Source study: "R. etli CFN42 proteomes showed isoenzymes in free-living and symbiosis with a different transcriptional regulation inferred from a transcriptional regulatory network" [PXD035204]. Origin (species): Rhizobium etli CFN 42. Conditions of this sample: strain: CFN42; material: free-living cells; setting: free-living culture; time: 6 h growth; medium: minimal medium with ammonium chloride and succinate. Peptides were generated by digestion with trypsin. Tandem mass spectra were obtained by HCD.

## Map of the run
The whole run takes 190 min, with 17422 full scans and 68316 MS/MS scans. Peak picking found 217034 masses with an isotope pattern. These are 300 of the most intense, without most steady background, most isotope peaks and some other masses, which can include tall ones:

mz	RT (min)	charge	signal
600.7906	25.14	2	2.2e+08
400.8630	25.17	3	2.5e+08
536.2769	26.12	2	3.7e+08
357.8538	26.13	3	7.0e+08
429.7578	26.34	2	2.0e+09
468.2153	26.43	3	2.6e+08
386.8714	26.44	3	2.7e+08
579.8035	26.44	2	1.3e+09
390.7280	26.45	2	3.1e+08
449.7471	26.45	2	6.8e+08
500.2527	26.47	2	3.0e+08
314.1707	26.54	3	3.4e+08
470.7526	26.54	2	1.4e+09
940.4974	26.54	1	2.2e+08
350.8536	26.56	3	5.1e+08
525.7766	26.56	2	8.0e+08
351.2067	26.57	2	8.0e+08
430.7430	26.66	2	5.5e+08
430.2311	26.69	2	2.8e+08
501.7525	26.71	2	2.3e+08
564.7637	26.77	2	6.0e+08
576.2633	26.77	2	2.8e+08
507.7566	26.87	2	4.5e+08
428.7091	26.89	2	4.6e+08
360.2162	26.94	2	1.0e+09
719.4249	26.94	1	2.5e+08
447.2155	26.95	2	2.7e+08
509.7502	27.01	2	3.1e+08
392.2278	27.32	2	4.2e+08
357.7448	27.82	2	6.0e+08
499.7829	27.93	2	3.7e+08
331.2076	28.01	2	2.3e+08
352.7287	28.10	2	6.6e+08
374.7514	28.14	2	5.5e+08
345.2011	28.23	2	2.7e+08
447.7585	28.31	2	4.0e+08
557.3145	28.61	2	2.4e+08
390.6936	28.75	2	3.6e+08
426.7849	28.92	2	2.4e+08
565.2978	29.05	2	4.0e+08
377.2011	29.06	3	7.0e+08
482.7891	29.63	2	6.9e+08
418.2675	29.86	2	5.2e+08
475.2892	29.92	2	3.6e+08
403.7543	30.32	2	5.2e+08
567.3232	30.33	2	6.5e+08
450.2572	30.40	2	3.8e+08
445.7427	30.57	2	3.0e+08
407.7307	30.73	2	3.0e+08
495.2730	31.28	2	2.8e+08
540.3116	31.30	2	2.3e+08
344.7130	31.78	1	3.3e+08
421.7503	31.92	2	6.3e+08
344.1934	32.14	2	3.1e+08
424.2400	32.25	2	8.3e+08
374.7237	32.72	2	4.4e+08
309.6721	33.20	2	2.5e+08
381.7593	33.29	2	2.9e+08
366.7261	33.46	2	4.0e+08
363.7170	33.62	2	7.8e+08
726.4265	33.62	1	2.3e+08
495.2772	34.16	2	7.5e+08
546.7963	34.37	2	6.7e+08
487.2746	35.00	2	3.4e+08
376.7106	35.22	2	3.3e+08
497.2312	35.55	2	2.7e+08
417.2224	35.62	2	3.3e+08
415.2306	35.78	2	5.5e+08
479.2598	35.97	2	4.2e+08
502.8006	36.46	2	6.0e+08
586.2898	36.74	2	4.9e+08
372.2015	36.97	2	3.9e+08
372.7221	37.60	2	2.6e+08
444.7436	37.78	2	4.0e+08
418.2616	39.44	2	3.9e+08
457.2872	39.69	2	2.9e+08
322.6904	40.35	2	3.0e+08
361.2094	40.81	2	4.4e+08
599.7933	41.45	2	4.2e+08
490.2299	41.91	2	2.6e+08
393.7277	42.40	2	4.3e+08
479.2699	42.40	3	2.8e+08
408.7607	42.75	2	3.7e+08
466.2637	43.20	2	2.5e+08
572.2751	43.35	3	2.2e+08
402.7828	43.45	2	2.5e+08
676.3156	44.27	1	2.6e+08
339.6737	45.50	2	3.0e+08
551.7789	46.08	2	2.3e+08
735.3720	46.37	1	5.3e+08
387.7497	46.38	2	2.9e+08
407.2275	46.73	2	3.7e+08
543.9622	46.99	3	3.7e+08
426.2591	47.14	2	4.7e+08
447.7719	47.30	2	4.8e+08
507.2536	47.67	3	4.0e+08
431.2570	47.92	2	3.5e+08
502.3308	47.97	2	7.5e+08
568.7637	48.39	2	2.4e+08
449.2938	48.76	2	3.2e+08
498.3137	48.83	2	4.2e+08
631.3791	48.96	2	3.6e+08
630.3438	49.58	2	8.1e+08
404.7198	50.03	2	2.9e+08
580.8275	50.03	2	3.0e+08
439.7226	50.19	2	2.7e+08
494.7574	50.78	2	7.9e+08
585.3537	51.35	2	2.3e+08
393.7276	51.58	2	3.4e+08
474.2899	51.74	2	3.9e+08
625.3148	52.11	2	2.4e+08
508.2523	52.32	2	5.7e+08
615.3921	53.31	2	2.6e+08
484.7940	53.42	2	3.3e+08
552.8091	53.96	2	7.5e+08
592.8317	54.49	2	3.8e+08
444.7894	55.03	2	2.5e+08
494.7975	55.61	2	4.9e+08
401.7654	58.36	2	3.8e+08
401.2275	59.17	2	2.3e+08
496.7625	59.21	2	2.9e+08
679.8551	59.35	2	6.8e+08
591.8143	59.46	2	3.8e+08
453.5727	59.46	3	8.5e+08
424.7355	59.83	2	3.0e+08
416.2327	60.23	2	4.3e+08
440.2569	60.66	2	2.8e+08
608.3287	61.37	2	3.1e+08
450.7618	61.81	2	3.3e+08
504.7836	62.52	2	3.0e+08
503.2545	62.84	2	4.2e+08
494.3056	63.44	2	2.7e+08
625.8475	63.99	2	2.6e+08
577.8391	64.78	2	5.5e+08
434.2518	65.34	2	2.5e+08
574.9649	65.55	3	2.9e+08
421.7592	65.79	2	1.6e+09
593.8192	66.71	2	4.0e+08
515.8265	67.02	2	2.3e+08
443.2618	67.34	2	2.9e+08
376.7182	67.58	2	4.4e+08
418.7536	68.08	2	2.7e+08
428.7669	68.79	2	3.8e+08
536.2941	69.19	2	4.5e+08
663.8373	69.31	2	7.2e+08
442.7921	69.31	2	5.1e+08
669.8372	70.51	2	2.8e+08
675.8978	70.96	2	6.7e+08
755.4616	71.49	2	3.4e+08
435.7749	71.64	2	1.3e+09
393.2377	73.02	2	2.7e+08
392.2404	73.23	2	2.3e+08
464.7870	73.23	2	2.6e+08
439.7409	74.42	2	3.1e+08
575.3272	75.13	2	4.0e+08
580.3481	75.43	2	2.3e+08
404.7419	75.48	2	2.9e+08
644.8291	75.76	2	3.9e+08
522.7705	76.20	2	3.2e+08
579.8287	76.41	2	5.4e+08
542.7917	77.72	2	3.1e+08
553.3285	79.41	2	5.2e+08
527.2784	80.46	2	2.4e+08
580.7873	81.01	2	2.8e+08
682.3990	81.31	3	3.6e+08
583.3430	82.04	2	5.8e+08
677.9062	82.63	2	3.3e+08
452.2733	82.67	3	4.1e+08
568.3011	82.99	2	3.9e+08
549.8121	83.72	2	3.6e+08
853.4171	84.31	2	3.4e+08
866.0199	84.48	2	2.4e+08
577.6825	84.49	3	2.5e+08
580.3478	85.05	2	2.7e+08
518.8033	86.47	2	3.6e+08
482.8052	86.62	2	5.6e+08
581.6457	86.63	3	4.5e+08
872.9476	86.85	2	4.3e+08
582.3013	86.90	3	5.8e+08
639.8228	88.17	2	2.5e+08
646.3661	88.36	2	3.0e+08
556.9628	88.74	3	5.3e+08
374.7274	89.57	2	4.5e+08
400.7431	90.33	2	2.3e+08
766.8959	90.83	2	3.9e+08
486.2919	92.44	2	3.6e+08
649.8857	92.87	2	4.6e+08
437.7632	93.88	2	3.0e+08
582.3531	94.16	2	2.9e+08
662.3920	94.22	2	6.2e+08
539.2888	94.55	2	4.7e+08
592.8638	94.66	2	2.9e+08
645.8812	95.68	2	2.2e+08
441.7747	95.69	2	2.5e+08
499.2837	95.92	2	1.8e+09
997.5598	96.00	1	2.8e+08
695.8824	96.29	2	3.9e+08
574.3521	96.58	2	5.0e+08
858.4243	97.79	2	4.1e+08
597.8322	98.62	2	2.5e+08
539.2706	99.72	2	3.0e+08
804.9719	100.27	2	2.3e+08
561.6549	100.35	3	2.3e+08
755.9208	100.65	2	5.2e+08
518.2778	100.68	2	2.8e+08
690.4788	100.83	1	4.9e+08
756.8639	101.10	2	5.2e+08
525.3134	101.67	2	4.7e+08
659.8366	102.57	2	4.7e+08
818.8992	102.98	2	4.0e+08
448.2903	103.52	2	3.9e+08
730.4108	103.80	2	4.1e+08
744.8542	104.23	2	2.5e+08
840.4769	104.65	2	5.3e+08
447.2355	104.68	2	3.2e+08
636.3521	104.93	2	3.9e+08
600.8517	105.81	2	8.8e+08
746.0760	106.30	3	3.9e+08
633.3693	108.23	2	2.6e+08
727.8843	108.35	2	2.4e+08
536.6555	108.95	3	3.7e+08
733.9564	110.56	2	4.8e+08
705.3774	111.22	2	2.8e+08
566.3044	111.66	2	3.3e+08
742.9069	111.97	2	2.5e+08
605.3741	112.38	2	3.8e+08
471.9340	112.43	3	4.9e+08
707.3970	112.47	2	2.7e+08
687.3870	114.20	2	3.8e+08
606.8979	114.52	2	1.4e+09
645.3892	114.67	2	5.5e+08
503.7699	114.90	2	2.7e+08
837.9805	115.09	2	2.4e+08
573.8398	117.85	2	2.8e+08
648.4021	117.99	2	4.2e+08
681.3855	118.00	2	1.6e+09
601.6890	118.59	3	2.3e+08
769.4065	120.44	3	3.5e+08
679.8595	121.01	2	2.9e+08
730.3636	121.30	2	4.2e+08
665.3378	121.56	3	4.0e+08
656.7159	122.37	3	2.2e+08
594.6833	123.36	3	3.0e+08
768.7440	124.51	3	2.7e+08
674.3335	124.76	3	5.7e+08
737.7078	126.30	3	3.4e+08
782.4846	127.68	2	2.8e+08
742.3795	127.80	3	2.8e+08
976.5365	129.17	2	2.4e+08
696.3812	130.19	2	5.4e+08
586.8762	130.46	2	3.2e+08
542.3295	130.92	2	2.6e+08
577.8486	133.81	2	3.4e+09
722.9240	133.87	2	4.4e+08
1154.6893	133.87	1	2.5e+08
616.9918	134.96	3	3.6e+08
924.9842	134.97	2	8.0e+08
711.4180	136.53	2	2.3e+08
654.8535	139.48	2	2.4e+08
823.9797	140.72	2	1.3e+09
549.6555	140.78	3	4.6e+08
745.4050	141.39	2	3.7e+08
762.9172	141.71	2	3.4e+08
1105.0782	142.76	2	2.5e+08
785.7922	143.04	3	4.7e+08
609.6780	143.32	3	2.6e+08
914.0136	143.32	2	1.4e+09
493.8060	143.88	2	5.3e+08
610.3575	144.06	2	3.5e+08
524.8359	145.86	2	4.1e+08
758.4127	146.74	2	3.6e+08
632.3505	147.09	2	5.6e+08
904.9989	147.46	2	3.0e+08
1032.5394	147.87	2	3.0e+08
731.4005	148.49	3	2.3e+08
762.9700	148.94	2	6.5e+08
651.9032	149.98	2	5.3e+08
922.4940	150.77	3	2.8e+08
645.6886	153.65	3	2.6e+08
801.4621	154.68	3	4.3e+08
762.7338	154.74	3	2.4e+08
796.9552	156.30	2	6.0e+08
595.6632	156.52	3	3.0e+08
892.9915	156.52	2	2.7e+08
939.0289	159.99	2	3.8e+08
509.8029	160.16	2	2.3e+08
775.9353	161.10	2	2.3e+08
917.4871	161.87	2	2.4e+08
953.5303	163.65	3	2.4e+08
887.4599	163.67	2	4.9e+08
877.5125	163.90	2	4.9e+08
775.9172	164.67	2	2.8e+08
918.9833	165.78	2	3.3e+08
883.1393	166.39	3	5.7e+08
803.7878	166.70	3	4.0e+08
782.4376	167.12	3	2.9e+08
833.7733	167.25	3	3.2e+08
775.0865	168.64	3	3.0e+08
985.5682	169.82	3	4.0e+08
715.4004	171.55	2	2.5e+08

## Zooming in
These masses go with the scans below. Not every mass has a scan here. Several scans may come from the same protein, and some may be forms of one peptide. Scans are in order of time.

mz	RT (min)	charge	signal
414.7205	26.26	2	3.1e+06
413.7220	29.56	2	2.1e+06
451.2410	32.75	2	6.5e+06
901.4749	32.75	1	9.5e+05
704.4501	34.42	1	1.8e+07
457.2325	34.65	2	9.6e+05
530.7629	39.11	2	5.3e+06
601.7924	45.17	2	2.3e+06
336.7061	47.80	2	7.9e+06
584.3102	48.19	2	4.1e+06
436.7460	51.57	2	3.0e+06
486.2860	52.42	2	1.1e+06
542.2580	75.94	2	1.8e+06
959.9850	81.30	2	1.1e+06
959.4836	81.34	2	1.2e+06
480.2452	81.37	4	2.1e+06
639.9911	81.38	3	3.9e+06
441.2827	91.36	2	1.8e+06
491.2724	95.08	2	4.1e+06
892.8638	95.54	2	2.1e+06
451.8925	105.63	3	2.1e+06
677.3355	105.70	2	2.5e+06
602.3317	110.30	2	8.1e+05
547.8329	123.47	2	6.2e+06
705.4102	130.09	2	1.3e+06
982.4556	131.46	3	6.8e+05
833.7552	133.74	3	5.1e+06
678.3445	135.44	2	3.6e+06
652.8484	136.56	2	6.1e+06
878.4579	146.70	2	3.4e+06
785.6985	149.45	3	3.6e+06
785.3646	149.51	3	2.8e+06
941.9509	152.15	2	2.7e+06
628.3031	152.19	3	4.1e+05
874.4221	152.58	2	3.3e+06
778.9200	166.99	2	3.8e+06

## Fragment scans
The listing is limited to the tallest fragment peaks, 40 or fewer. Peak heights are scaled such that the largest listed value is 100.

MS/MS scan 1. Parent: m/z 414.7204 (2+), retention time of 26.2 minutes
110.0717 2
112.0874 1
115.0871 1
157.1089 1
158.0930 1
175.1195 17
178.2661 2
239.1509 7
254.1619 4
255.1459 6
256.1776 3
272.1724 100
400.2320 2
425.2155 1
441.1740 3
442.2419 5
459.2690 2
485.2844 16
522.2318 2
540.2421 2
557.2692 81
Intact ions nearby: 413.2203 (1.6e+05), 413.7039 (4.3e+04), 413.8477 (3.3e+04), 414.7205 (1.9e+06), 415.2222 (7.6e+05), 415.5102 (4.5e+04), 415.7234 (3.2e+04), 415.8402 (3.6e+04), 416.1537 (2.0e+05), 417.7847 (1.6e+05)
Annotation: y1 175.1195; y2 272.1724; b2 256.1776; b4 442.2419; b5 557.2692; y1-H2O 157.1089; y1-NH3 158.0930; y2-H2O 254.1619; y2-NH3 255.1459; b2-NH3 239.1509; b4-NH3 425.2155; b5-NH3 540.2421; Imm-R-NH3 112.0874
Possible sequences: {"VRGEDPR": 0.98}

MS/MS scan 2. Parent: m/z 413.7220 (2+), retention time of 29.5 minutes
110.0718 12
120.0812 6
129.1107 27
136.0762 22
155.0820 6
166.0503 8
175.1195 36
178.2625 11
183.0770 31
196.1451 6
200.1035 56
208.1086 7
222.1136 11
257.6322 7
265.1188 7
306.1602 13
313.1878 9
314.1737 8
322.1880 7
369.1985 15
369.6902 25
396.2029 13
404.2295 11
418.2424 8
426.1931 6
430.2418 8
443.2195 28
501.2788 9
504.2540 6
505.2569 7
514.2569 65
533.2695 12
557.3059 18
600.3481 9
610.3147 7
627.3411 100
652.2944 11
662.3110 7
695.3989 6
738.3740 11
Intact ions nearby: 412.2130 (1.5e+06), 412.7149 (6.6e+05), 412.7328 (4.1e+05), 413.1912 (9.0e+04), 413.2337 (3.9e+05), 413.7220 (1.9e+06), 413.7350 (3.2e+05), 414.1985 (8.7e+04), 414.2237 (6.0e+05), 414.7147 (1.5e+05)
Annotation: y1 175.1195; y2 306.1602; y3 443.2195; y4 514.2569; y4(2+) 257.6322; y5 627.3411; y5(2+) 314.1737; b2 200.1035; b3 313.1878; y3-NH3 426.1931; y5-NH3 610.3147; y6-NH3 738.3740; y6-NH3(2+) 369.6902; b2-NH3 183.0770; b5-NH3 504.2540; int LAH 322.1880; Imm-H 110.0718
Possible sequences: {"AQLAHMR": 0.99}

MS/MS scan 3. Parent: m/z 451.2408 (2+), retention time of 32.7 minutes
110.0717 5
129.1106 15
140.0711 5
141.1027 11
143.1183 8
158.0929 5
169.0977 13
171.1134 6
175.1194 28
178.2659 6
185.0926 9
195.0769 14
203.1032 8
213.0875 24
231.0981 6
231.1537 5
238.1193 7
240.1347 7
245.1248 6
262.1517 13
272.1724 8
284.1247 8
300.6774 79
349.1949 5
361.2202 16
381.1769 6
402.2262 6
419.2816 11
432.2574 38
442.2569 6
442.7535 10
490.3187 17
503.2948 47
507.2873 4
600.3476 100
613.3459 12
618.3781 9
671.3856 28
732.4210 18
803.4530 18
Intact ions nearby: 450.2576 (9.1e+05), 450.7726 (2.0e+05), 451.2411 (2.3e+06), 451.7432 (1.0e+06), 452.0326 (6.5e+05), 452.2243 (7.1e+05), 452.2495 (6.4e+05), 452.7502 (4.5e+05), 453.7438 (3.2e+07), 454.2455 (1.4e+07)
Annotation: y1 175.1194; y2 262.1517; y3 361.2202; y4 432.2574; y5 503.2948; y6 600.3476; y6(2+) 300.6774; y7 671.3856; b2 231.0981; y1-NH3 158.0929; y2-NH3 245.1248; b2-H2O 213.0875; b3-H2O 284.1247; b4-H2O 381.1769; a2 203.1032; int AP-CO 141.1027; int AV-CO 143.1183; int AP 169.0977; int AV 171.1134; int APA 240.1347
Possible sequences: {"ETAPAAVSR": 0.99}

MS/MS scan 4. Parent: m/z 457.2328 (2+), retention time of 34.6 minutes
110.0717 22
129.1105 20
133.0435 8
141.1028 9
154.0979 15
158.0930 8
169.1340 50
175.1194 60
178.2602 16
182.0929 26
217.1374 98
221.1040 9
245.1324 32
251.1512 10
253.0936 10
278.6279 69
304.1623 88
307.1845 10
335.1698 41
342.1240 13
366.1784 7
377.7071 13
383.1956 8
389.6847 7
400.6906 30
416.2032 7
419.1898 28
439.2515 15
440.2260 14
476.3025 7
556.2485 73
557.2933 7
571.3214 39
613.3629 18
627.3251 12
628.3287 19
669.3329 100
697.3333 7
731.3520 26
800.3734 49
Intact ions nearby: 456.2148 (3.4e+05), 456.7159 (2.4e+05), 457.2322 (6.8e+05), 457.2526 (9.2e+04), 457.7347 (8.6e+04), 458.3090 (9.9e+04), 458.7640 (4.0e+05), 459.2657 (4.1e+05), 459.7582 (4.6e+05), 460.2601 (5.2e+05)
Annotation: y1 175.1194; y2 304.1623; y3 419.1898; y4 556.2485; y4(2+) 278.6279; y5 669.3329; y5(2+) 335.1698; y6 800.3734; y6(2+) 400.6906; b2 245.1324; y1-NH3 158.0930; a2 217.1374; int IH 251.1512; int HD 253.0936; int IHD 366.1784; Imm-H 110.0717
Possible sequences: {"IMIHDER": 0.99}

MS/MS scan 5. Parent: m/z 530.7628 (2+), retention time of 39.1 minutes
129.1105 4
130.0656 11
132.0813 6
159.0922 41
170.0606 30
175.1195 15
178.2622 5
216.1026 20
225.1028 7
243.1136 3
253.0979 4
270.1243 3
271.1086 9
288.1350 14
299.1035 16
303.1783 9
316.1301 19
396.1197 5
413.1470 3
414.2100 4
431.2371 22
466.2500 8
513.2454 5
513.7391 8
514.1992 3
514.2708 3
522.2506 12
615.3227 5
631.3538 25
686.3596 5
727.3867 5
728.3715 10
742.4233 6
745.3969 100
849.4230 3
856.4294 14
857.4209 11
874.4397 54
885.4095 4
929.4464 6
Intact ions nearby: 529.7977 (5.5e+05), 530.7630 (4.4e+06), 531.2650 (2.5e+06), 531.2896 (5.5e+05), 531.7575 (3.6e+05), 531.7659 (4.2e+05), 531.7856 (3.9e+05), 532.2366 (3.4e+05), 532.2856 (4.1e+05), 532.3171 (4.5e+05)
Annotation: y1 175.1195; y2 303.1783; y3 431.2371; y5 631.3538; y6 745.3969; y7 874.4397; b2 316.1301; y3-NH3 414.2100; y6-H2O 727.3867; y6-NH3 728.3715; y7-H2O 856.4294; y7-NH3 857.4209; b3-NH3 413.1470; b4-NH3 514.1992; a2 288.1350; p-NH3(2+) 522.2506; Imm-W 159.0922
Possible sequences: {"WENTVQQR": 0.99}

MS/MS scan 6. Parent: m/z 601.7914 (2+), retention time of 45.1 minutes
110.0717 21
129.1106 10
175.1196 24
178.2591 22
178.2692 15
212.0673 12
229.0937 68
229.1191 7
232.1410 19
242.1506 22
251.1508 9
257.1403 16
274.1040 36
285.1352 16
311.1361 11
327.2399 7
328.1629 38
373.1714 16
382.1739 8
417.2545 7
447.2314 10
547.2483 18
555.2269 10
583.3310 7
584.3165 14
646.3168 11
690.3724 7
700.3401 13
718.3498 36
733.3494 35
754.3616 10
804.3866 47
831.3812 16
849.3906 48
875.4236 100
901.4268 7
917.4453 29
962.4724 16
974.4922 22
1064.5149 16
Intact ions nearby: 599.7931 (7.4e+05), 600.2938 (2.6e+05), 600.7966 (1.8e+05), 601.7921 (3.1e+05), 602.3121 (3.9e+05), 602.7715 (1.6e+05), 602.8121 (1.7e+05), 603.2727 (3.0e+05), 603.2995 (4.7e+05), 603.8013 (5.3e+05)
Annotation: y1 175.1196; y2 232.1410; y5 547.2483; y6 646.3168; y7 733.3494; y8 804.3866; y9 875.4236; y10 974.4922; b2 229.0937; b3 328.1629; b2-NH3 212.0673; b3-NH3 311.1361; b4-NH3 382.1739; int VAA 242.1506
Possible sequences: {"NNVAASVAEDGR": 0.99}

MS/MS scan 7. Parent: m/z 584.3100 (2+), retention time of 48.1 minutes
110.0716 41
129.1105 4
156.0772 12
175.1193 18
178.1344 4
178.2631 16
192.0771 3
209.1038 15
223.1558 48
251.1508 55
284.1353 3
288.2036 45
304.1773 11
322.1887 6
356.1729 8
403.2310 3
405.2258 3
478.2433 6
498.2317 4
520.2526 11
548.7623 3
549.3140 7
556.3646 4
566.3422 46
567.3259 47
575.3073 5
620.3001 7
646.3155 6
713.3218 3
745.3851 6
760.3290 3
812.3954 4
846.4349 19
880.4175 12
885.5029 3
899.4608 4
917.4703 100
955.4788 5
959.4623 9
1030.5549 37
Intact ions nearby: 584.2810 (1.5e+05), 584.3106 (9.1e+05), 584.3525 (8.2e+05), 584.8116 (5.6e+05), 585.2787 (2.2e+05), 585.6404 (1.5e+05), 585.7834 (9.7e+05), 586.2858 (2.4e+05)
Annotation: y1 175.1193; y2 288.2036; y3 403.2310; y5 646.3155; y6 745.3851; y7 846.4349; y8 917.4703; y9 1030.5549; b2 251.1508; b3 322.1887; b8 880.4175; y8-H2O 899.4608; b3-H2O 304.1773; b4-H2O 405.2258; a2 223.1558; p-H2O(2+) 575.3073; Imm-H 110.0716
Possible sequences: {"HLATVNEDLR": 0.99}

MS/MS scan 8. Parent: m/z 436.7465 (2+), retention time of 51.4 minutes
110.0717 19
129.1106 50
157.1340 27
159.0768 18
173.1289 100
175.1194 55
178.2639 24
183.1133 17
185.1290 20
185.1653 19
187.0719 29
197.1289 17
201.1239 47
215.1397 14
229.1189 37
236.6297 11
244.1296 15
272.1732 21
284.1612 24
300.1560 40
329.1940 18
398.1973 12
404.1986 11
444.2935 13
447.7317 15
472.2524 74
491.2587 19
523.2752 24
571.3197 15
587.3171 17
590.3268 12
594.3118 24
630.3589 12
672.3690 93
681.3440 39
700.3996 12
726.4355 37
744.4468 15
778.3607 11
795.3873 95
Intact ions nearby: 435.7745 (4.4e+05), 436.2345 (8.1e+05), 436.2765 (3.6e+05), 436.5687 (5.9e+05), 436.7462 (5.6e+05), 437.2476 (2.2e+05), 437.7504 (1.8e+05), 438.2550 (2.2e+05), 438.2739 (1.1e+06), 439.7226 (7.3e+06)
Annotation: y1 175.1194; y4 444.2935; b2 187.0719; a2 159.0768
Possible sequences: {"GEEIVVAR": 0.45, "TALSVEPR": 0.20, "another sequence or form": 0.35}
More than one sequence is compatible with the scan.
Further peaks fit a co-eluting peptide: IDALVNSAGHGPR (3+, m/z 436.23): b2 229.1189; y2 272.1732; b3 300.1560; y3 329.1940; y5 523.2752; y6 594.3118; y7 681.3440; y8 795.3873

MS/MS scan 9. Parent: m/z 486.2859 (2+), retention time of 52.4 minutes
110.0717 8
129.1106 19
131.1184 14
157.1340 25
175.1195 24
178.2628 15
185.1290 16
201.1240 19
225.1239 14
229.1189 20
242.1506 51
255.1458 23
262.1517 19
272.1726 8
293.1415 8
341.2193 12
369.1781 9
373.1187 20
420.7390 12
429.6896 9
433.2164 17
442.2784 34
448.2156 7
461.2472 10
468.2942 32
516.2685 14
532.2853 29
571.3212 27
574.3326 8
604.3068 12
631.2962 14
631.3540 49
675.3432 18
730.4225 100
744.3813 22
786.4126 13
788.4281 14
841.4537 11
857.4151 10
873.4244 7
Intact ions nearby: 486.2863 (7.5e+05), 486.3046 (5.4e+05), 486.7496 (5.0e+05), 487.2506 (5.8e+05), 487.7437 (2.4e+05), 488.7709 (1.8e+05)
Annotation: y1 175.1195; y4 433.2164; y5 532.2853; y6 631.3540; y7 730.4225; b2 242.1506; b3 341.2193; y8-NH3 841.4537; y8-H2O(2+) 420.7390; b2-NH3 225.1239
Possible sequences: {"IQVVVSNGR": 0.99}
Further peaks fit a co-eluting peptide: VEIDGHFR (2+, m/z 486.75): b2 229.1189; y4 516.2685; y5 631.2962; y6 744.3813; y7 873.4244

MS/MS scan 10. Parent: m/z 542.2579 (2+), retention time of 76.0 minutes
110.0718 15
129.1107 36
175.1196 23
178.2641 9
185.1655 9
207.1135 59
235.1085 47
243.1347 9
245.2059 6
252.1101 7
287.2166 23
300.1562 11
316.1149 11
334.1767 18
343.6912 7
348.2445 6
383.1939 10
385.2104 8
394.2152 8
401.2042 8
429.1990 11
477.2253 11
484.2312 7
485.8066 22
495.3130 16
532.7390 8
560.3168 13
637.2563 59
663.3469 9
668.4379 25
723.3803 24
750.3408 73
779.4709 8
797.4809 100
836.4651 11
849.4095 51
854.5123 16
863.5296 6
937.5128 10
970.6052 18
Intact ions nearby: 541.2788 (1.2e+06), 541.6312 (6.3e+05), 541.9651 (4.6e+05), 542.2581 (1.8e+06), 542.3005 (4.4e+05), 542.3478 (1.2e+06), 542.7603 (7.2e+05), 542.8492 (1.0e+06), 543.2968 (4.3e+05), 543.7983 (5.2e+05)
Annotation: y1 175.1196; y4 477.2253; y5 637.2563; y6 750.3408; y7 849.4095; b2 235.1085; b3 334.1767; a2 207.1135
Possible sequences: {"SFVIC[+57.0215]C[+57.0215]AAR": 0.99}

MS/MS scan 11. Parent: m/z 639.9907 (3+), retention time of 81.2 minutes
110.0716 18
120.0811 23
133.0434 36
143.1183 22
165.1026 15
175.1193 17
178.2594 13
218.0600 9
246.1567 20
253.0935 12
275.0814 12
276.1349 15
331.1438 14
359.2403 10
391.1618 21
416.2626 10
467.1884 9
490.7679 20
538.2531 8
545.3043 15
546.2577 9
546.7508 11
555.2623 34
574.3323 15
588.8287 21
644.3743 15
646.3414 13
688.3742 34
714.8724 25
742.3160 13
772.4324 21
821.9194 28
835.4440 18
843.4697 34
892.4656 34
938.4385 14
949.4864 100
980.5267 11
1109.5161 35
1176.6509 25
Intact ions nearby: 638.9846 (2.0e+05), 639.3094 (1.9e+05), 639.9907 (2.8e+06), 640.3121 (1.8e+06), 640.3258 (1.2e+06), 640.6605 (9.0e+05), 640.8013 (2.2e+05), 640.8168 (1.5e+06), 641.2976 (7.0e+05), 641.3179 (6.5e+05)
Annotation: y1 175.1193; y3 359.2403; y4 416.2626; y5 545.3043; y6 644.3743; y7 772.4324; y8 843.4697; y9 980.5267; y9(2+) 490.7679; y11 1176.6509; y11(2+) 588.8287; y12(2+) 646.3414; y13(2+) 714.8724; y15(2+) 821.9194; b2 276.1349; b3 391.1618; b6 742.3160; b8 938.4385; b9(2+) 538.2531; int HD 253.0935; int DVHD 467.1884; Imm-H 110.0716; Imm-F 120.0811
Possible sequences: {"FQDVHDPVHAQVEGALR": 0.99}
Further peaks fit a co-eluting peptide: GLC[+57.0215]GGFNSQIAR (2+, m/z 640.32): y2 246.1567; b3 331.1438; y5 574.3323; y6 688.3742; y7 835.4440; y8 892.4656; y9 949.4864; y10 1109.5161

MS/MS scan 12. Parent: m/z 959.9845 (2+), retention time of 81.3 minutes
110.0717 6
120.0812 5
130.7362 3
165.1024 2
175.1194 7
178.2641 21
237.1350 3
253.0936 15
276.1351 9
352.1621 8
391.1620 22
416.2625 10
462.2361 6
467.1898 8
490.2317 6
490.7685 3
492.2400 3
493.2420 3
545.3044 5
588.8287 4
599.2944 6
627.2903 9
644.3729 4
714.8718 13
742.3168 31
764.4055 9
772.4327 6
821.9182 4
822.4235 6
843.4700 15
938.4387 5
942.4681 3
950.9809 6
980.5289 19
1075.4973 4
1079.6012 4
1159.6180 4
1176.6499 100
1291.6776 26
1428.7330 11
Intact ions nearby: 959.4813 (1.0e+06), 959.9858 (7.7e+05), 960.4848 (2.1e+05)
Annotation: y1 175.1194; y4 416.2625; y5 545.3044; y6 644.3729; y7 772.4327; y8 843.4700; y9 980.5289; y9(2+) 490.7685; y10 1079.6012; y11 1176.6499; y11(2+) 588.8287; y12 1291.6776; y13 1428.7330; y13(2+) 714.8718; y14(2+) 764.4055; y15(2+) 821.9182; b2 276.1351; b3 391.1620; b4 490.2317; b5 627.2903; b6 742.3168; b8 938.4387; b9 1075.4973; y11-NH3 1159.6180; a4 462.2361; a5 599.2944; int VH 237.1350; int HD 253.0936; int DVH 352.1621; int DVHD 467.1898; Imm-H 110.0717; Imm-F 120.0812; y15(2+) iso1 822.4235
Possible sequences: {"FQDVHDPVHAQVEGALR as its M+1 isotope": 0.99}

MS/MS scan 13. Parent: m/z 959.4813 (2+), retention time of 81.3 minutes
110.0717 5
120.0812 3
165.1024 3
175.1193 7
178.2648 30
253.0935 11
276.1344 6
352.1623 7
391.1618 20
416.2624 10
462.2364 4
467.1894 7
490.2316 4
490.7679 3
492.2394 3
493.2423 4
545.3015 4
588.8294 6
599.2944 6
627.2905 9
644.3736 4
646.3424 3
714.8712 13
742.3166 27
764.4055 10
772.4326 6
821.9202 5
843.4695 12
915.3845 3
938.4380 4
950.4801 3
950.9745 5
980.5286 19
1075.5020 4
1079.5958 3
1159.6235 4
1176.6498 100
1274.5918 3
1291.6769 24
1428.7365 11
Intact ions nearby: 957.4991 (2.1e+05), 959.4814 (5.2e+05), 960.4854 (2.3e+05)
The same neutral mass as scan 11, at another charge and at about the same time. Recurring here: that scan's y8, y9, y9(2+), y11, y11(2+), y12(2+), y13(2+) and y15(2+).
Annotation: y1 175.1193; y4 416.2624; y5 545.3015; y6 644.3736; y7 772.4326; y8 843.4695; y9 980.5286; y9(2+) 490.7679; y10 1079.5958; y11 1176.6498; y11(2+) 588.8294; y12 1291.6769; y12(2+) 646.3424; y13 1428.7365; y13(2+) 714.8712; y14(2+) 764.4055; y15(2+) 821.9202; b2 276.1344; b3 391.1618; b4 490.2316; b5 627.2905; b6 742.3166; b8 938.4380; b9 1075.5020; b11 1274.5918; y11-NH3 1159.6235; a4 462.2364; a5 599.2944; p-H2O(2+) 950.4801; p-NH3(2+) 950.9745; int HD 253.0935; int DVH 352.1623; int DVHD 467.1894; Imm-H 110.0717; Imm-F 120.0812
Possible sequences: {"FQDVHDPVHAQVEGALR": 0.99}

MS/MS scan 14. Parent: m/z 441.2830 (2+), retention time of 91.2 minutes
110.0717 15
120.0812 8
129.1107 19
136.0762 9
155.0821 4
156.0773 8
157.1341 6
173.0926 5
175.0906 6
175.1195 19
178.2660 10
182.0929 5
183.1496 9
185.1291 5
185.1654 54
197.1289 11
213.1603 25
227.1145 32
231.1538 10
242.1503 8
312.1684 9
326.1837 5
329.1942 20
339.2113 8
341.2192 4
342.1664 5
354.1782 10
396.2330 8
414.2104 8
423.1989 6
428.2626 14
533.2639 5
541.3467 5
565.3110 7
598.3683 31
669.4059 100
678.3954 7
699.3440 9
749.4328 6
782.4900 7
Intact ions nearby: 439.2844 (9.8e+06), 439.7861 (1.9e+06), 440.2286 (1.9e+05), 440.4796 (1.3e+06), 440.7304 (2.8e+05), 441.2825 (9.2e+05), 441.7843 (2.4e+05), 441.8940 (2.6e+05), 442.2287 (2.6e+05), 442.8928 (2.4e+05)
Annotation: y1 175.1195; y3 329.1942; y4 428.2626; y5 541.3467; y6 598.3683; y7 669.4059; y8 782.4900; b2 213.1603; b4 341.2192; y3-NH3 312.1684; a2 185.1654; int PG 155.0821; int LA-CO 157.1341; int LA 185.1291; int VP 197.1289; int LAG 242.1503
Possible sequences: {"VLAGLVPGR": 0.99}

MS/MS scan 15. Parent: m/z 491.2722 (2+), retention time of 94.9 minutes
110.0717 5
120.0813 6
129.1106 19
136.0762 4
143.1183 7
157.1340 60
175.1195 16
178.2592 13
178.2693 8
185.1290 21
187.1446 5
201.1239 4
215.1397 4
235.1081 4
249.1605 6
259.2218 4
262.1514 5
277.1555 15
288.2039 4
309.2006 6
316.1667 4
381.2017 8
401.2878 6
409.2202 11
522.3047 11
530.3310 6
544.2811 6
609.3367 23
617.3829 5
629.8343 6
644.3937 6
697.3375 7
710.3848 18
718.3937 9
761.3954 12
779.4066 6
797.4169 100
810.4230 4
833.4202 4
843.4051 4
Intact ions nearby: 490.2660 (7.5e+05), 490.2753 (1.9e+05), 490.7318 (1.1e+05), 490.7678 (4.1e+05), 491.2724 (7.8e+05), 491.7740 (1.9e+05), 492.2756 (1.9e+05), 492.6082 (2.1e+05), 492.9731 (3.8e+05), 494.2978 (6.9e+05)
Annotation: y1 175.1195; y2 262.1514; y3 409.2202; y4 522.3047; y5 609.3367; y6 710.3848; y7 797.4169; b2 185.1290; y7-H2O 779.4066; a2 157.1340; int LS 201.1239; int FS 235.1081; Imm-F 120.0813
Possible sequences: {"ALSTSLFSR": 0.99}

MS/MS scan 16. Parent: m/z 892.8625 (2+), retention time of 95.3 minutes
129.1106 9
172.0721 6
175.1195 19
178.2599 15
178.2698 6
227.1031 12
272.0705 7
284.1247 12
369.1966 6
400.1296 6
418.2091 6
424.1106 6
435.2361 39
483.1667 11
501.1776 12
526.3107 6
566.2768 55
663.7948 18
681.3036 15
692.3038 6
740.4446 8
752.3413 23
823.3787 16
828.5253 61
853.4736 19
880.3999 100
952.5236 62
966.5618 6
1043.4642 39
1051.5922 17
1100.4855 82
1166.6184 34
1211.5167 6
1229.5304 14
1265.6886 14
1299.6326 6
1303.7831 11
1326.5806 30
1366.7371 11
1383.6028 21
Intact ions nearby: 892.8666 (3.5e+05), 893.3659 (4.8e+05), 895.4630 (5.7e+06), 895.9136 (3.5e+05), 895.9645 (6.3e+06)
Annotation: y1 175.1195; y3 435.2361; y4 566.2768; y5 681.3036; y6 752.3413; y7 823.3787; y8 880.3999; y9 1043.4642; y10 1100.4855; y11 1229.5304; y12 1326.5806; y12(2+) 663.7948; y13 1383.6028; y13(2+) 692.3038; b2 172.0721; y3-NH3 418.2091; y11-H2O 1211.5167; int PE 227.1031; int GPE 284.1247
Possible sequences: {"GNDDGPEGYGAADMPYR": 0.99}
Further peaks fit a co-eluting peptide: EC[+57.0215]QTVDVPDTIHTLR (2+, m/z 892.44): y4 526.3107; y6 740.4446; y8 952.5236; y9 1051.5922; y10 1166.6184; y11 1265.6886; y12 1366.7371

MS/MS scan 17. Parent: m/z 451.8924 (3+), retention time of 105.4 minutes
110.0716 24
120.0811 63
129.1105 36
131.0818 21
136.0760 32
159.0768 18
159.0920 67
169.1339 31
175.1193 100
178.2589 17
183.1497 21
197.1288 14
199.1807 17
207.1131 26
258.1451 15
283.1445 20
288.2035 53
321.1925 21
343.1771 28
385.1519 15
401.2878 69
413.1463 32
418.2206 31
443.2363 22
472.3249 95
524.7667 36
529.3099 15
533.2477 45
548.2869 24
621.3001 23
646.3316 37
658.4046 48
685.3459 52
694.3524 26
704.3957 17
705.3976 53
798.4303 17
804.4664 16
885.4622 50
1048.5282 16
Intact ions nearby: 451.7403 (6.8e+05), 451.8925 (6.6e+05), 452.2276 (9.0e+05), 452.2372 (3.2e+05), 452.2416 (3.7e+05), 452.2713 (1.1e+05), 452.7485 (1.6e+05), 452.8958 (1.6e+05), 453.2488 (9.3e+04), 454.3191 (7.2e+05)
Annotation: y1 175.1193; y4 548.2869; y5 685.3459; y5(2+) 343.1771; y6 798.4303; y7 885.4622; y7(2+) 443.2363; b2 159.0768; a2 131.0818; Imm-H 110.0716; Imm-F 120.0811; Imm-Y 136.0760
Possible sequences: {"ASFYSIHELMR": 0.99}

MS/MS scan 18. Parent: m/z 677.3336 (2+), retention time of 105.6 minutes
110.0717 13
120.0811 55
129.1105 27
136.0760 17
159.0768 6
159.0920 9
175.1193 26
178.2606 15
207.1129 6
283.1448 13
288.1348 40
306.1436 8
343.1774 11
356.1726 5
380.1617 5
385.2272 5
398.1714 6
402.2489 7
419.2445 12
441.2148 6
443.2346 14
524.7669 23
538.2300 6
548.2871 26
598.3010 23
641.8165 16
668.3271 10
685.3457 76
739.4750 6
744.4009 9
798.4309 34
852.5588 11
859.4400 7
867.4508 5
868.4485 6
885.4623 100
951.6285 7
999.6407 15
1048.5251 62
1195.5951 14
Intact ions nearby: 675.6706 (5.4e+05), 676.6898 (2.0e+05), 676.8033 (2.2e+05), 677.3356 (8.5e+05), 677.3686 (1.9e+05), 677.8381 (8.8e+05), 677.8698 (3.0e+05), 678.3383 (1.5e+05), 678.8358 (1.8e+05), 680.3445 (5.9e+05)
The same neutral mass as scan 17, in a different charge state and at about the same time. Shared peaks include scan 17's b2, y1, y4, y5, y5(2+), y6, y7 and y7(2+).
Annotation: y1 175.1193; y3 419.2445; y4 548.2871; y5 685.3457; y5(2+) 343.1774; y6 798.4309; y7 885.4623; y7(2+) 443.2346; y9 1195.5951; y9(2+) 598.3010; y10(2+) 641.8165; b2 159.0768; b3 306.1436; y7-H2O 867.4508; b3-H2O 288.1348; b5-H2O 538.2300; p-H2O(2+) 668.3271; int SFY-H2O 380.1617; int SFY 398.1714; Imm-H 110.0717; Imm-F 120.0811; Imm-Y 136.0760
Possible sequences: {"ASFYSIHELMR": 0.99}

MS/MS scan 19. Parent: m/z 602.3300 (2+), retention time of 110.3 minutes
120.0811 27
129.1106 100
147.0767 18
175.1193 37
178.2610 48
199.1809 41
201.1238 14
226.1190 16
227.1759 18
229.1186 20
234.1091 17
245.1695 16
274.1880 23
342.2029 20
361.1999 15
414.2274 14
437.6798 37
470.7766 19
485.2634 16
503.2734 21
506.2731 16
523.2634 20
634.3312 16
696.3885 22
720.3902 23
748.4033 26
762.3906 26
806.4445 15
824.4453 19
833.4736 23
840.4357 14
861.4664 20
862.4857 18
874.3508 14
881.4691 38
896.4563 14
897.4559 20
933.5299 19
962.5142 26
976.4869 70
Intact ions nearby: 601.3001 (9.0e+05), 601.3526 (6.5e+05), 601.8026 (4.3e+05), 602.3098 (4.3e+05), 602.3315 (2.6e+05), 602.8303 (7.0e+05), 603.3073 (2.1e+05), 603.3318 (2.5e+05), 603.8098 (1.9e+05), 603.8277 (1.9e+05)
Annotation: y1 175.1193; y4 506.2731; y5 634.3312; y6 762.3906; y7 861.4664; y8 976.4869; b2 227.1759; b3 342.2029; a2 199.1809; Imm-F 120.0811
Possible sequences: {"ILDVQQFSPR as its M+1 isotope": 0.99}

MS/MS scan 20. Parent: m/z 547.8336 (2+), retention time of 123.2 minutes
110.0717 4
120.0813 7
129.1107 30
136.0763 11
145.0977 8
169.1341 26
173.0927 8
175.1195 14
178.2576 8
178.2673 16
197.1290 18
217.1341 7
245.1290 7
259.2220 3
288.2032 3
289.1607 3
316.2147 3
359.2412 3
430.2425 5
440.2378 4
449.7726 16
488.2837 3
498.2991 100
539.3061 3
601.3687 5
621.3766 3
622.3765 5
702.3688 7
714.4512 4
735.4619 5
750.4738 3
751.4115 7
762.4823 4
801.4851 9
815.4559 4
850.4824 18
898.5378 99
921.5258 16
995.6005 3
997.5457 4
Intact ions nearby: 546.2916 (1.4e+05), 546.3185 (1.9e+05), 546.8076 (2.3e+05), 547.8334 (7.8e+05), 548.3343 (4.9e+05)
Annotation: y1 175.1195; y2 288.2032; y3 359.2412; y4 488.2837; y5 601.3687; y6 714.4512; y7 801.4851; y8 898.5378; y8(2+) 449.7726; y9 995.6005; y9(2+) 498.2991; b2 197.1290; a2 169.1341
Possible sequences: {"VPPSLLEAIR": 0.99}

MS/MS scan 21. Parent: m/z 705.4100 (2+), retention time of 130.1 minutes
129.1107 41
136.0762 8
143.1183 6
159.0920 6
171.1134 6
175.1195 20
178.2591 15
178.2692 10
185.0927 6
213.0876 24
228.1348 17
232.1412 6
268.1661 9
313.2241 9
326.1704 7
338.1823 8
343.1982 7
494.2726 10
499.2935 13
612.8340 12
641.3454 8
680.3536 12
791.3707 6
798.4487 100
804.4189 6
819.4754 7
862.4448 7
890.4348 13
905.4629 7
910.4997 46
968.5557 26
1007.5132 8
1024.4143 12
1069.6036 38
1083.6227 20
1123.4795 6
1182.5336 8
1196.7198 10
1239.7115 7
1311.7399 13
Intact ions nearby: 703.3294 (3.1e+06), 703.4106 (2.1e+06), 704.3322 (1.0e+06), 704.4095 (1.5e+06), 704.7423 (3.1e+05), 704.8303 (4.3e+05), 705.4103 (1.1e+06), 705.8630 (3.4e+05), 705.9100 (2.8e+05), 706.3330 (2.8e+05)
Annotation: y1 175.1195; y7 798.4487; y9 968.5557; y10 1069.6036; y12 1239.7115; b2 171.1134; b3 228.1348; b6 499.2935; b9-H2O 819.4754; a2 143.1183; int GIP 268.1661; int AGLT 343.1982
Possible sequences: {"VAGLTGIPQDIVAR": 0.99}

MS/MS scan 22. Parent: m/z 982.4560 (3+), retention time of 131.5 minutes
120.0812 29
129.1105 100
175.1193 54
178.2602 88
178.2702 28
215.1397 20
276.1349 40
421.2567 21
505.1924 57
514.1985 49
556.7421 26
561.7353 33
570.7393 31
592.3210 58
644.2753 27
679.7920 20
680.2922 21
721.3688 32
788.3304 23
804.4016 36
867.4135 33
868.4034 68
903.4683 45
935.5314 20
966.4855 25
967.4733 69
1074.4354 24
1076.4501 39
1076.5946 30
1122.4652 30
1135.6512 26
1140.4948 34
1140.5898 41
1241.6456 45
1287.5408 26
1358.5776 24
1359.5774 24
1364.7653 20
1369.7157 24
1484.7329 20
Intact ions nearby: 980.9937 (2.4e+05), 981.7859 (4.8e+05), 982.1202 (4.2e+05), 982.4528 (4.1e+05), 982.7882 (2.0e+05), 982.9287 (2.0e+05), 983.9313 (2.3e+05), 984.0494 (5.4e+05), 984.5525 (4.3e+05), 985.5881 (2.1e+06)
Annotation: -
Possible sequences: unidentified

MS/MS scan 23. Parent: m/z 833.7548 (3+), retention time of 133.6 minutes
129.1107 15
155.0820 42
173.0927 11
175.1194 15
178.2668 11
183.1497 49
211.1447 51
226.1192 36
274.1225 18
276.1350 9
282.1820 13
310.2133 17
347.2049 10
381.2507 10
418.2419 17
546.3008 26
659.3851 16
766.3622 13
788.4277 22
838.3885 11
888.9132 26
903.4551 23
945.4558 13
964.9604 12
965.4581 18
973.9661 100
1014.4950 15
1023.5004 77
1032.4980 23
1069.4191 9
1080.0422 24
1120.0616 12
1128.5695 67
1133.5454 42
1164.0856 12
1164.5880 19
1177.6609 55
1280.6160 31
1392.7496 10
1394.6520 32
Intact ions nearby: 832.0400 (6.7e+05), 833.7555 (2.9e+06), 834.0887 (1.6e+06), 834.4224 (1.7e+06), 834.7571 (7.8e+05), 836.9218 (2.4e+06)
Annotation: y1 175.1194; y3 347.2049; y4 418.2419; y5 546.3008; y6 659.3851; y7 788.4277; y8 903.4551; y9 1032.4980; y10 1133.5454; y11 1280.6160; y12 1394.6520; y13(2+) 766.3622; y15(2+) 838.3885; y16(2+) 888.9132; y17(2+) 945.4558; y18(2+) 973.9661; y19(2+) 1023.5004; y20(2+) 1080.0422; y21(2+) 1128.5695; y22(2+) 1164.0856; b2 173.0927; y9-H2O 1014.4950; y18-H2O(2+) 964.9604; y18-NH3(2+) 965.4581; y21-NH3(2+) 1120.0616; b2-H2O 155.0820; b3-H2O 226.1192; int PL-CO 183.1497; int PL 211.1447; int APL 282.1820; int PLV 310.2133; int APLV 381.2507; y22(2+) iso1 1164.5880
Possible sequences: {"ATAPLVGLTSGHNFTEDEIQAATR": 0.99}

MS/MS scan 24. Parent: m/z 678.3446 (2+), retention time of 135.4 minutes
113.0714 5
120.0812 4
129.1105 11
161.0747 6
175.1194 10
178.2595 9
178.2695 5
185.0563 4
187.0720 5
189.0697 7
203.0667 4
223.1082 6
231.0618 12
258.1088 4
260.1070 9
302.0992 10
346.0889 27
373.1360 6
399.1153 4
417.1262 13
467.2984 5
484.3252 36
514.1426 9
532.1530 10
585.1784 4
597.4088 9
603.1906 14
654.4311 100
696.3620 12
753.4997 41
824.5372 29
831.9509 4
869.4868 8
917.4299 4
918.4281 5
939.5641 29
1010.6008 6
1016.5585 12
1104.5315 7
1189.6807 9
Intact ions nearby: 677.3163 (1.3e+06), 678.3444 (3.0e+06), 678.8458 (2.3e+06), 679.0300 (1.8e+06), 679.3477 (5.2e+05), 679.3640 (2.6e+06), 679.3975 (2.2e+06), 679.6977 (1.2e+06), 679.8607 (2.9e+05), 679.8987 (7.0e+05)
Annotation: y1 175.1194; y4 484.3252; y5 597.4088; y6 654.4311; y7 753.4997; y8 824.5372; y9 939.5641; y10 1010.6008; b2 231.0618; b3 346.0889; b4 417.1262; b5 532.1530; b6 603.1906; y4-NH3 467.2984; b4-H2O 399.1153; b5-H2O 514.1426; b6-H2O 585.1784; a2 203.0667; int DA 187.0720; int ADA 258.1088; int DDA 302.0992; int DADA 373.1360
Possible sequences: {"DDDADAVGLPVIR": 0.99}

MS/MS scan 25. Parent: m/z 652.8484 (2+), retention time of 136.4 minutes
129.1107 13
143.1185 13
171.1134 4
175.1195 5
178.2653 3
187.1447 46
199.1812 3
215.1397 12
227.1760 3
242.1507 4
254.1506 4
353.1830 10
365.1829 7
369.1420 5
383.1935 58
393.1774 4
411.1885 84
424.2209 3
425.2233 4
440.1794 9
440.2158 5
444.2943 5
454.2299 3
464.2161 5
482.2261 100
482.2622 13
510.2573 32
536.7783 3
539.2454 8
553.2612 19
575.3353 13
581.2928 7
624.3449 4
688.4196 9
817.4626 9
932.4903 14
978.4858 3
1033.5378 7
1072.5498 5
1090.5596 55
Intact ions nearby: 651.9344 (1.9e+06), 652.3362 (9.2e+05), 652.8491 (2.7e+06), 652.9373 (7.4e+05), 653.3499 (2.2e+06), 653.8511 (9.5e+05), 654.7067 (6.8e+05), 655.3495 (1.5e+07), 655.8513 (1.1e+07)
Annotation: y1 175.1195; y4 444.2943; y5 575.3353; y6 688.4196; y7 817.4626; y8 932.4903; y9 1033.5378; y10 1090.5596; b2 215.1397; y10-H2O 1072.5498; y10-H2O(2+) 536.7783; b3-H2O 254.1506; a2 187.1447
Possible sequences: {"TLGTDEIMAVVR": 0.99}

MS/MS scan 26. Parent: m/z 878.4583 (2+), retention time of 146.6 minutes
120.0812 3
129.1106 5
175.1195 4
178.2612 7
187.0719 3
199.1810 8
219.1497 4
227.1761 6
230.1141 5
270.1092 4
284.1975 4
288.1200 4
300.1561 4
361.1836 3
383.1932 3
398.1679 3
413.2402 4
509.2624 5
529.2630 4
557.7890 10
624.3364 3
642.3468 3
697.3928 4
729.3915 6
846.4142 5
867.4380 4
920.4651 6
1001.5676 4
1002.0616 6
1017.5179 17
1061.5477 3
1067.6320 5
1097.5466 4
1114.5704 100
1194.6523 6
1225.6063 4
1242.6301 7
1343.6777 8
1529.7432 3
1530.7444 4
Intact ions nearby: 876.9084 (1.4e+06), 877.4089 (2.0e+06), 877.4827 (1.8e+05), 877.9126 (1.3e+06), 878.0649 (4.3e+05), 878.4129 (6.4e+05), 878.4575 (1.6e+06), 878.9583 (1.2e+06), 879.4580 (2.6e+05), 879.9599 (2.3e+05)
Annotation: y1 175.1195; y3 361.1836; y7 920.4651; y8 1017.5179; y8(2+) 509.2624; y9 1114.5704; y9(2+) 557.7890; y10 1242.6301; y11 1343.6777; y13 1529.7432; b2 227.1761; b3 284.1975; b4 413.2402; b6 642.3468; y9-NH3 1097.5466; y10-NH3 1225.6063; b6-H2O 624.3364; a2 199.1810; int GE 187.0719; int TQ 230.1141; int GET-H2O 270.1092; int GET 288.1200; int LGE 300.1561; y13 iso1 1530.7444
Possible sequences: {"LLGETQPPPWYLGER": 0.99}

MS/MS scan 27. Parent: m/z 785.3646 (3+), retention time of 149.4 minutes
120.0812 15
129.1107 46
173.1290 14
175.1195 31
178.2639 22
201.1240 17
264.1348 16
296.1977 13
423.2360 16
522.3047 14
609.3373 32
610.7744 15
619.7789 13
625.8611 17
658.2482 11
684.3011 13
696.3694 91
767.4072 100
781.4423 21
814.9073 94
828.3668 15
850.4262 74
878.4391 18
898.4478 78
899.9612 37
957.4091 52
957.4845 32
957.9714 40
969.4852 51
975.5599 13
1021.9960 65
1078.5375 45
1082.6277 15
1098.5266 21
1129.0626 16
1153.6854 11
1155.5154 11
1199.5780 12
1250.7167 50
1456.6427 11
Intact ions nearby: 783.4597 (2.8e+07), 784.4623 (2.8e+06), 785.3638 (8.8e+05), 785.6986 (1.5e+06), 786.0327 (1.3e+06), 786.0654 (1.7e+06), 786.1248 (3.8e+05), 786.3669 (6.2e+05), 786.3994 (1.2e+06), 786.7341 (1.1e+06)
Annotation: y1 175.1195; y3 423.2360; y4 522.3047; y5 609.3373; y6 696.3694; y7 767.4072; y8 898.4478; y9 969.4852; y10 1098.5266; y11 1199.5780; b6 828.3668; b7 957.4091; b9 1155.5154; b12 1456.6427; b10-H2O(2+) 619.7789; b11-H2O(2+) 684.3011; Imm-F 120.0812
Possible sequences: {"LWHEDFEPTTEAMASSVFTR": 0.99}

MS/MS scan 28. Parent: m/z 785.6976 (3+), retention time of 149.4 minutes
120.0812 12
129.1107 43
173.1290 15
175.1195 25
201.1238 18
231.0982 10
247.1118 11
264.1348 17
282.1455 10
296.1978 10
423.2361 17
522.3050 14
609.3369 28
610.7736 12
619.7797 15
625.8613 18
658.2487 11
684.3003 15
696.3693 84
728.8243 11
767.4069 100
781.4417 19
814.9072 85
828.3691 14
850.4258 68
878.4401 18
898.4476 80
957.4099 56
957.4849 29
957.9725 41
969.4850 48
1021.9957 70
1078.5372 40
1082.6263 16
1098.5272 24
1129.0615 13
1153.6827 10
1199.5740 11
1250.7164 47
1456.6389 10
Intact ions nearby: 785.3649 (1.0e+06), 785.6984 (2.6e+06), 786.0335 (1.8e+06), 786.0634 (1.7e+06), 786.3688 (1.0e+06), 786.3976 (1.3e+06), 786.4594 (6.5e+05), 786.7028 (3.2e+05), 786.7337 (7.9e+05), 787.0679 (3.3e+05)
Annotation: y1 175.1195; y3 423.2361; y4 522.3050; y5 609.3369; y6 696.3693; y7 767.4069; y8 898.4476; y9 969.4850; y10 1098.5272; y11 1199.5740; b6 828.3691; b7 957.4099; b12 1456.6389; b12(2+) 728.8243; b10-H2O(2+) 619.7797; b11-H2O(2+) 684.3003; int TE 231.0982; Imm-F 120.0812
Possible sequences: {"LWHEDFEPTTEAMASSVFTR as its M+1 isotope": 0.99}

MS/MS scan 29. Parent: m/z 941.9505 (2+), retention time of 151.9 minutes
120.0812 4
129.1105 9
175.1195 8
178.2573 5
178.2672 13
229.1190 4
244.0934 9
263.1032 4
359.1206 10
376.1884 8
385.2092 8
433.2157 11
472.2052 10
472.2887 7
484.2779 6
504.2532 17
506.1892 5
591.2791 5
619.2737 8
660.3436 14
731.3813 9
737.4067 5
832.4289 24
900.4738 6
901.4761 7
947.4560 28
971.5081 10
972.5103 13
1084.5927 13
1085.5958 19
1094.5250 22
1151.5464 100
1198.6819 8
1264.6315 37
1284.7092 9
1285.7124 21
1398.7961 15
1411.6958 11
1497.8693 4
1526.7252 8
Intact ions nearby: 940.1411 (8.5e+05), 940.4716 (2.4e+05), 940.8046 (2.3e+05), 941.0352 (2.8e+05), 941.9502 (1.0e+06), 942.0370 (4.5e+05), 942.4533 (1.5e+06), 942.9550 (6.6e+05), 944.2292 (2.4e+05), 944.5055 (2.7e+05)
Annotation: y1 175.1195; y5 433.2157; y6 504.2532; y8 660.3436; y9 731.3813; y10 832.4289; y11 947.4560; y12 1094.5250; y13 1151.5464; y14 1264.6315; y15 1411.6958; y16 1526.7252; b2 229.1190; b4 472.2052; b5 619.2737; a5 591.2791; int DQ 244.0934; int DF 263.1032; int DQD 359.1206; int DFL 376.1884; int DQDF 506.1892; Imm-F 120.0812
Possible sequences: {"LDQDFLGFDTAGVAGSGGR": 0.99}

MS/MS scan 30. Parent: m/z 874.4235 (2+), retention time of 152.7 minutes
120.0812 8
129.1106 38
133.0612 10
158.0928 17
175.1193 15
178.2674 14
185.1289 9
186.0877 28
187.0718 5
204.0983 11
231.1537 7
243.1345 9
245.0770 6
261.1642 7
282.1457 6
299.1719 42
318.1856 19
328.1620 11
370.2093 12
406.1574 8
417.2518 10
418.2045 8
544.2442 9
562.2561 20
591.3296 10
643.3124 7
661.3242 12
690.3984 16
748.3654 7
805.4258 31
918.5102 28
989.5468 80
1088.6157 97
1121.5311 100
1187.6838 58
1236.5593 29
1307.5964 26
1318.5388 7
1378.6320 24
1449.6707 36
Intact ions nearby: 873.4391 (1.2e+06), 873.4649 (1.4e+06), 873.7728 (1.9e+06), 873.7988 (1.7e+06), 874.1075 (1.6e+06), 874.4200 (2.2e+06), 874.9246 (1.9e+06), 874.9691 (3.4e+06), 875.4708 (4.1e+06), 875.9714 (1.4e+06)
Annotation: y1 175.1193; y6 748.3654; y9 1121.5311; y10 1236.5593; y11 1307.5964; y12 1378.6320; y13 1449.6707; b2 186.0877; b3 299.1719; b4 370.2093; b3-NH3 282.1457; a2 158.0928; int AI 185.1289; int AD 187.0718; int EL 243.1345; Imm-F 120.0812
Possible sequences: {"NAIAAADPFEMAELER": 0.99}

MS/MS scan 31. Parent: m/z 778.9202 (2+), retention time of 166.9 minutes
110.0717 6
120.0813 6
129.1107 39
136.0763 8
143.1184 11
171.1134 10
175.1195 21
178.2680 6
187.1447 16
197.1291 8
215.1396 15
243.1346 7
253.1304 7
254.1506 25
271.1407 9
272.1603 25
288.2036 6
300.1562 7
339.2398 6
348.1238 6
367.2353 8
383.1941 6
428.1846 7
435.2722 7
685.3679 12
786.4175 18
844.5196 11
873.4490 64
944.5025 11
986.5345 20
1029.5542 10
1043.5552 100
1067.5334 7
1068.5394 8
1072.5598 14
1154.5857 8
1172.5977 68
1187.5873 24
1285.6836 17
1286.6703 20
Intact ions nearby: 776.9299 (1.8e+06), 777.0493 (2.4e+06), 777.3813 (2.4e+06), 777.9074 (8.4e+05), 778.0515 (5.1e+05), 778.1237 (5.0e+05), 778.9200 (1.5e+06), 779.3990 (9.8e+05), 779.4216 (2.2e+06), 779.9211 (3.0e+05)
Annotation: y1 175.1195; y2 288.2036; y3 435.2722; y5 685.3679; y6 786.4175; y7 873.4490; y8 986.5345; y9 1043.5552; y10 1172.5977; y11 1285.6836; b2 171.1134; b3 272.1603; y10-H2O 1154.5857; b3-H2O 254.1506; b4-H2O 367.2353; a2 143.1184; int LT-CO 187.1447; int LT-H2O 197.1291; int LT 215.1396; int LE 243.1346; int LEG 300.1562; Imm-F 120.0813; Imm-Y 136.0763
Possible sequences: {"GLTLEGLSTSYFLR": 0.99}

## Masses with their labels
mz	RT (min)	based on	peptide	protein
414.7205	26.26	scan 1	VRGEDPR	Hypothetical conserved protein (Q2JZI7)
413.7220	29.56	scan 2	AQLAHMR	Hypothetical conserved protein (Q2JZI7)
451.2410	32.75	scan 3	ETAPAAVSR	Probable SAM-dependent methyltransferase protein (Q2KD70)
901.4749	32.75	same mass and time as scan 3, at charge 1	ETAPAAVSR	Probable SAM-dependent methyltransferase protein (Q2KD70)
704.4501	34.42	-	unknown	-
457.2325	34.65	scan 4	IMIHDER	Hypothetical conserved protein (Q2JZI7)
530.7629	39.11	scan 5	WENTVQQR	Hypothetical conserved protein (Q2JZI7)
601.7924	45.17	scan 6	NNVAASVAEDGR	Hypothetical conserved protein (Q2K7G3)
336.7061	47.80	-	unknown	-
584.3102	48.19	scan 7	HLATVNEDLR	Hypothetical conserved protein (Q2JZI7)
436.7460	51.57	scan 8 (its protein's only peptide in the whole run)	GEEIVVAR (only a guess)	Probable phosphonate ABC transporter, ATP-binding protein (Q2KDU9), if the peptide is right (rests on one peptide)
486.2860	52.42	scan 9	IQVVVSNGR	Hypothetical conserved protein (Q2JZI7)
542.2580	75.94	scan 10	SFVIC[+57.0215]C[+57.0215]AAR	Hypothetical conserved protein (Q2JZI7)
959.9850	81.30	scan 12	FQDVHDPVHAQVEGALR as its M+1 isotope	Hypothetical conserved protein (Q2JZI7)
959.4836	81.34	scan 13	FQDVHDPVHAQVEGALR	Hypothetical conserved protein (Q2JZI7)
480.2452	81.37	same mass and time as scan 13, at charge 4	FQDVHDPVHAQVEGALR	Hypothetical conserved protein (Q2JZI7)
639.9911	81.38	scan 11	FQDVHDPVHAQVEGALR	Hypothetical conserved protein (Q2JZI7)
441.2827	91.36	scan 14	VLAGLVPGR	Hypothetical conserved protein (Q2K7G3)
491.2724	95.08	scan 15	ALSTSLFSR	Probable SAM-dependent methyltransferase protein (Q2KD70)
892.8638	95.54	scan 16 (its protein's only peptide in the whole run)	GNDDGPEGYGAADMPYR	CAP-Gly domain protein (A0A7W6ZCT0) (rests on one peptide)
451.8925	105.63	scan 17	ASFYSIHELMR	Probable SAM-dependent methyltransferase protein (Q2KD70)
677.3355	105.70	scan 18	ASFYSIHELMR	Probable SAM-dependent methyltransferase protein (Q2KD70)
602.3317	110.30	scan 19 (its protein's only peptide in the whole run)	ILDVQQFSPR as its M+1 isotope	Probable phosphonate ABC transporter, ATP-binding protein (Q2KDU9) (rests on one peptide)
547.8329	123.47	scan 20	VPPSLLEAIR	Hypothetical conserved protein (Q2JZI7)
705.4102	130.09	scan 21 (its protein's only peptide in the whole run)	VAGLTGIPQDIVAR	Carboxypeptidase-related protein (Q2KDC6) (rests on one peptide)
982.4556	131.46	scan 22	unknown	-
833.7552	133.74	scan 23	ATAPLVGLTSGHNFTEDEIQAATR	Hypothetical conserved protein (Q2JZI7)
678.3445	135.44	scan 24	DDDADAVGLPVIR	Hypothetical conserved protein (Q2JZI7)
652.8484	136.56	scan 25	TLGTDEIMAVVR	Hypothetical conserved protein (Q2JZI7)
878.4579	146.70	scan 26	LLGETQPPPWYLGER	Hypothetical conserved protein (Q2JZI7)
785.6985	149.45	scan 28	LWHEDFEPTTEAMASSVFTR as its M+1 isotope	Hypothetical conserved protein (Q2JZI7)
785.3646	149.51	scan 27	LWHEDFEPTTEAMASSVFTR	Hypothetical conserved protein (Q2JZI7)
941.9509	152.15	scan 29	LDQDFLGFDTAGVAGSGGR	Hypothetical conserved protein (Q2JZI7)
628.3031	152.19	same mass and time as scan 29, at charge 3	LDQDFLGFDTAGVAGSGGR	Hypothetical conserved protein (Q2JZI7)
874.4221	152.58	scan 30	NAIAAADPFEMAELER	Hypothetical conserved protein (Q2JZI7)
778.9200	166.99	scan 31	GLTLEGLSTSYFLR	Hypothetical conserved protein (Q2JZI7)

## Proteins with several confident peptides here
- Scans 1, 2, 4, 5, 7, 9, 10, 11, 12, 13, 20, 23, 24, 25, 26, 27, 28, 29, 30 and 31: 17 peptides of Hypothetical conserved protein (RHE_PF00106, Q2JZI7). These scans cover residues 23-58, 74-88, 186-204, 339-345, 379-391, 419-437, 456-472, 476-511, 532-540, 570-583, 622-638, 857-863 and 904-911 of its 914 residues.
- Scans 3, 15, 17 and 18: 3 peptides of Probable SAM-dependent methyltransferase protein (RHE_CH00394, Q2KD70). These scans cover residues 45-53, 312-322 and 352-360 of its 364 residues.
- Scans 6 and 14: 2 peptides of Hypothetical conserved protein (RHE_CH02446, Q2K7G3). These scans cover residues 93-101 and 194-205 of its 233 residues.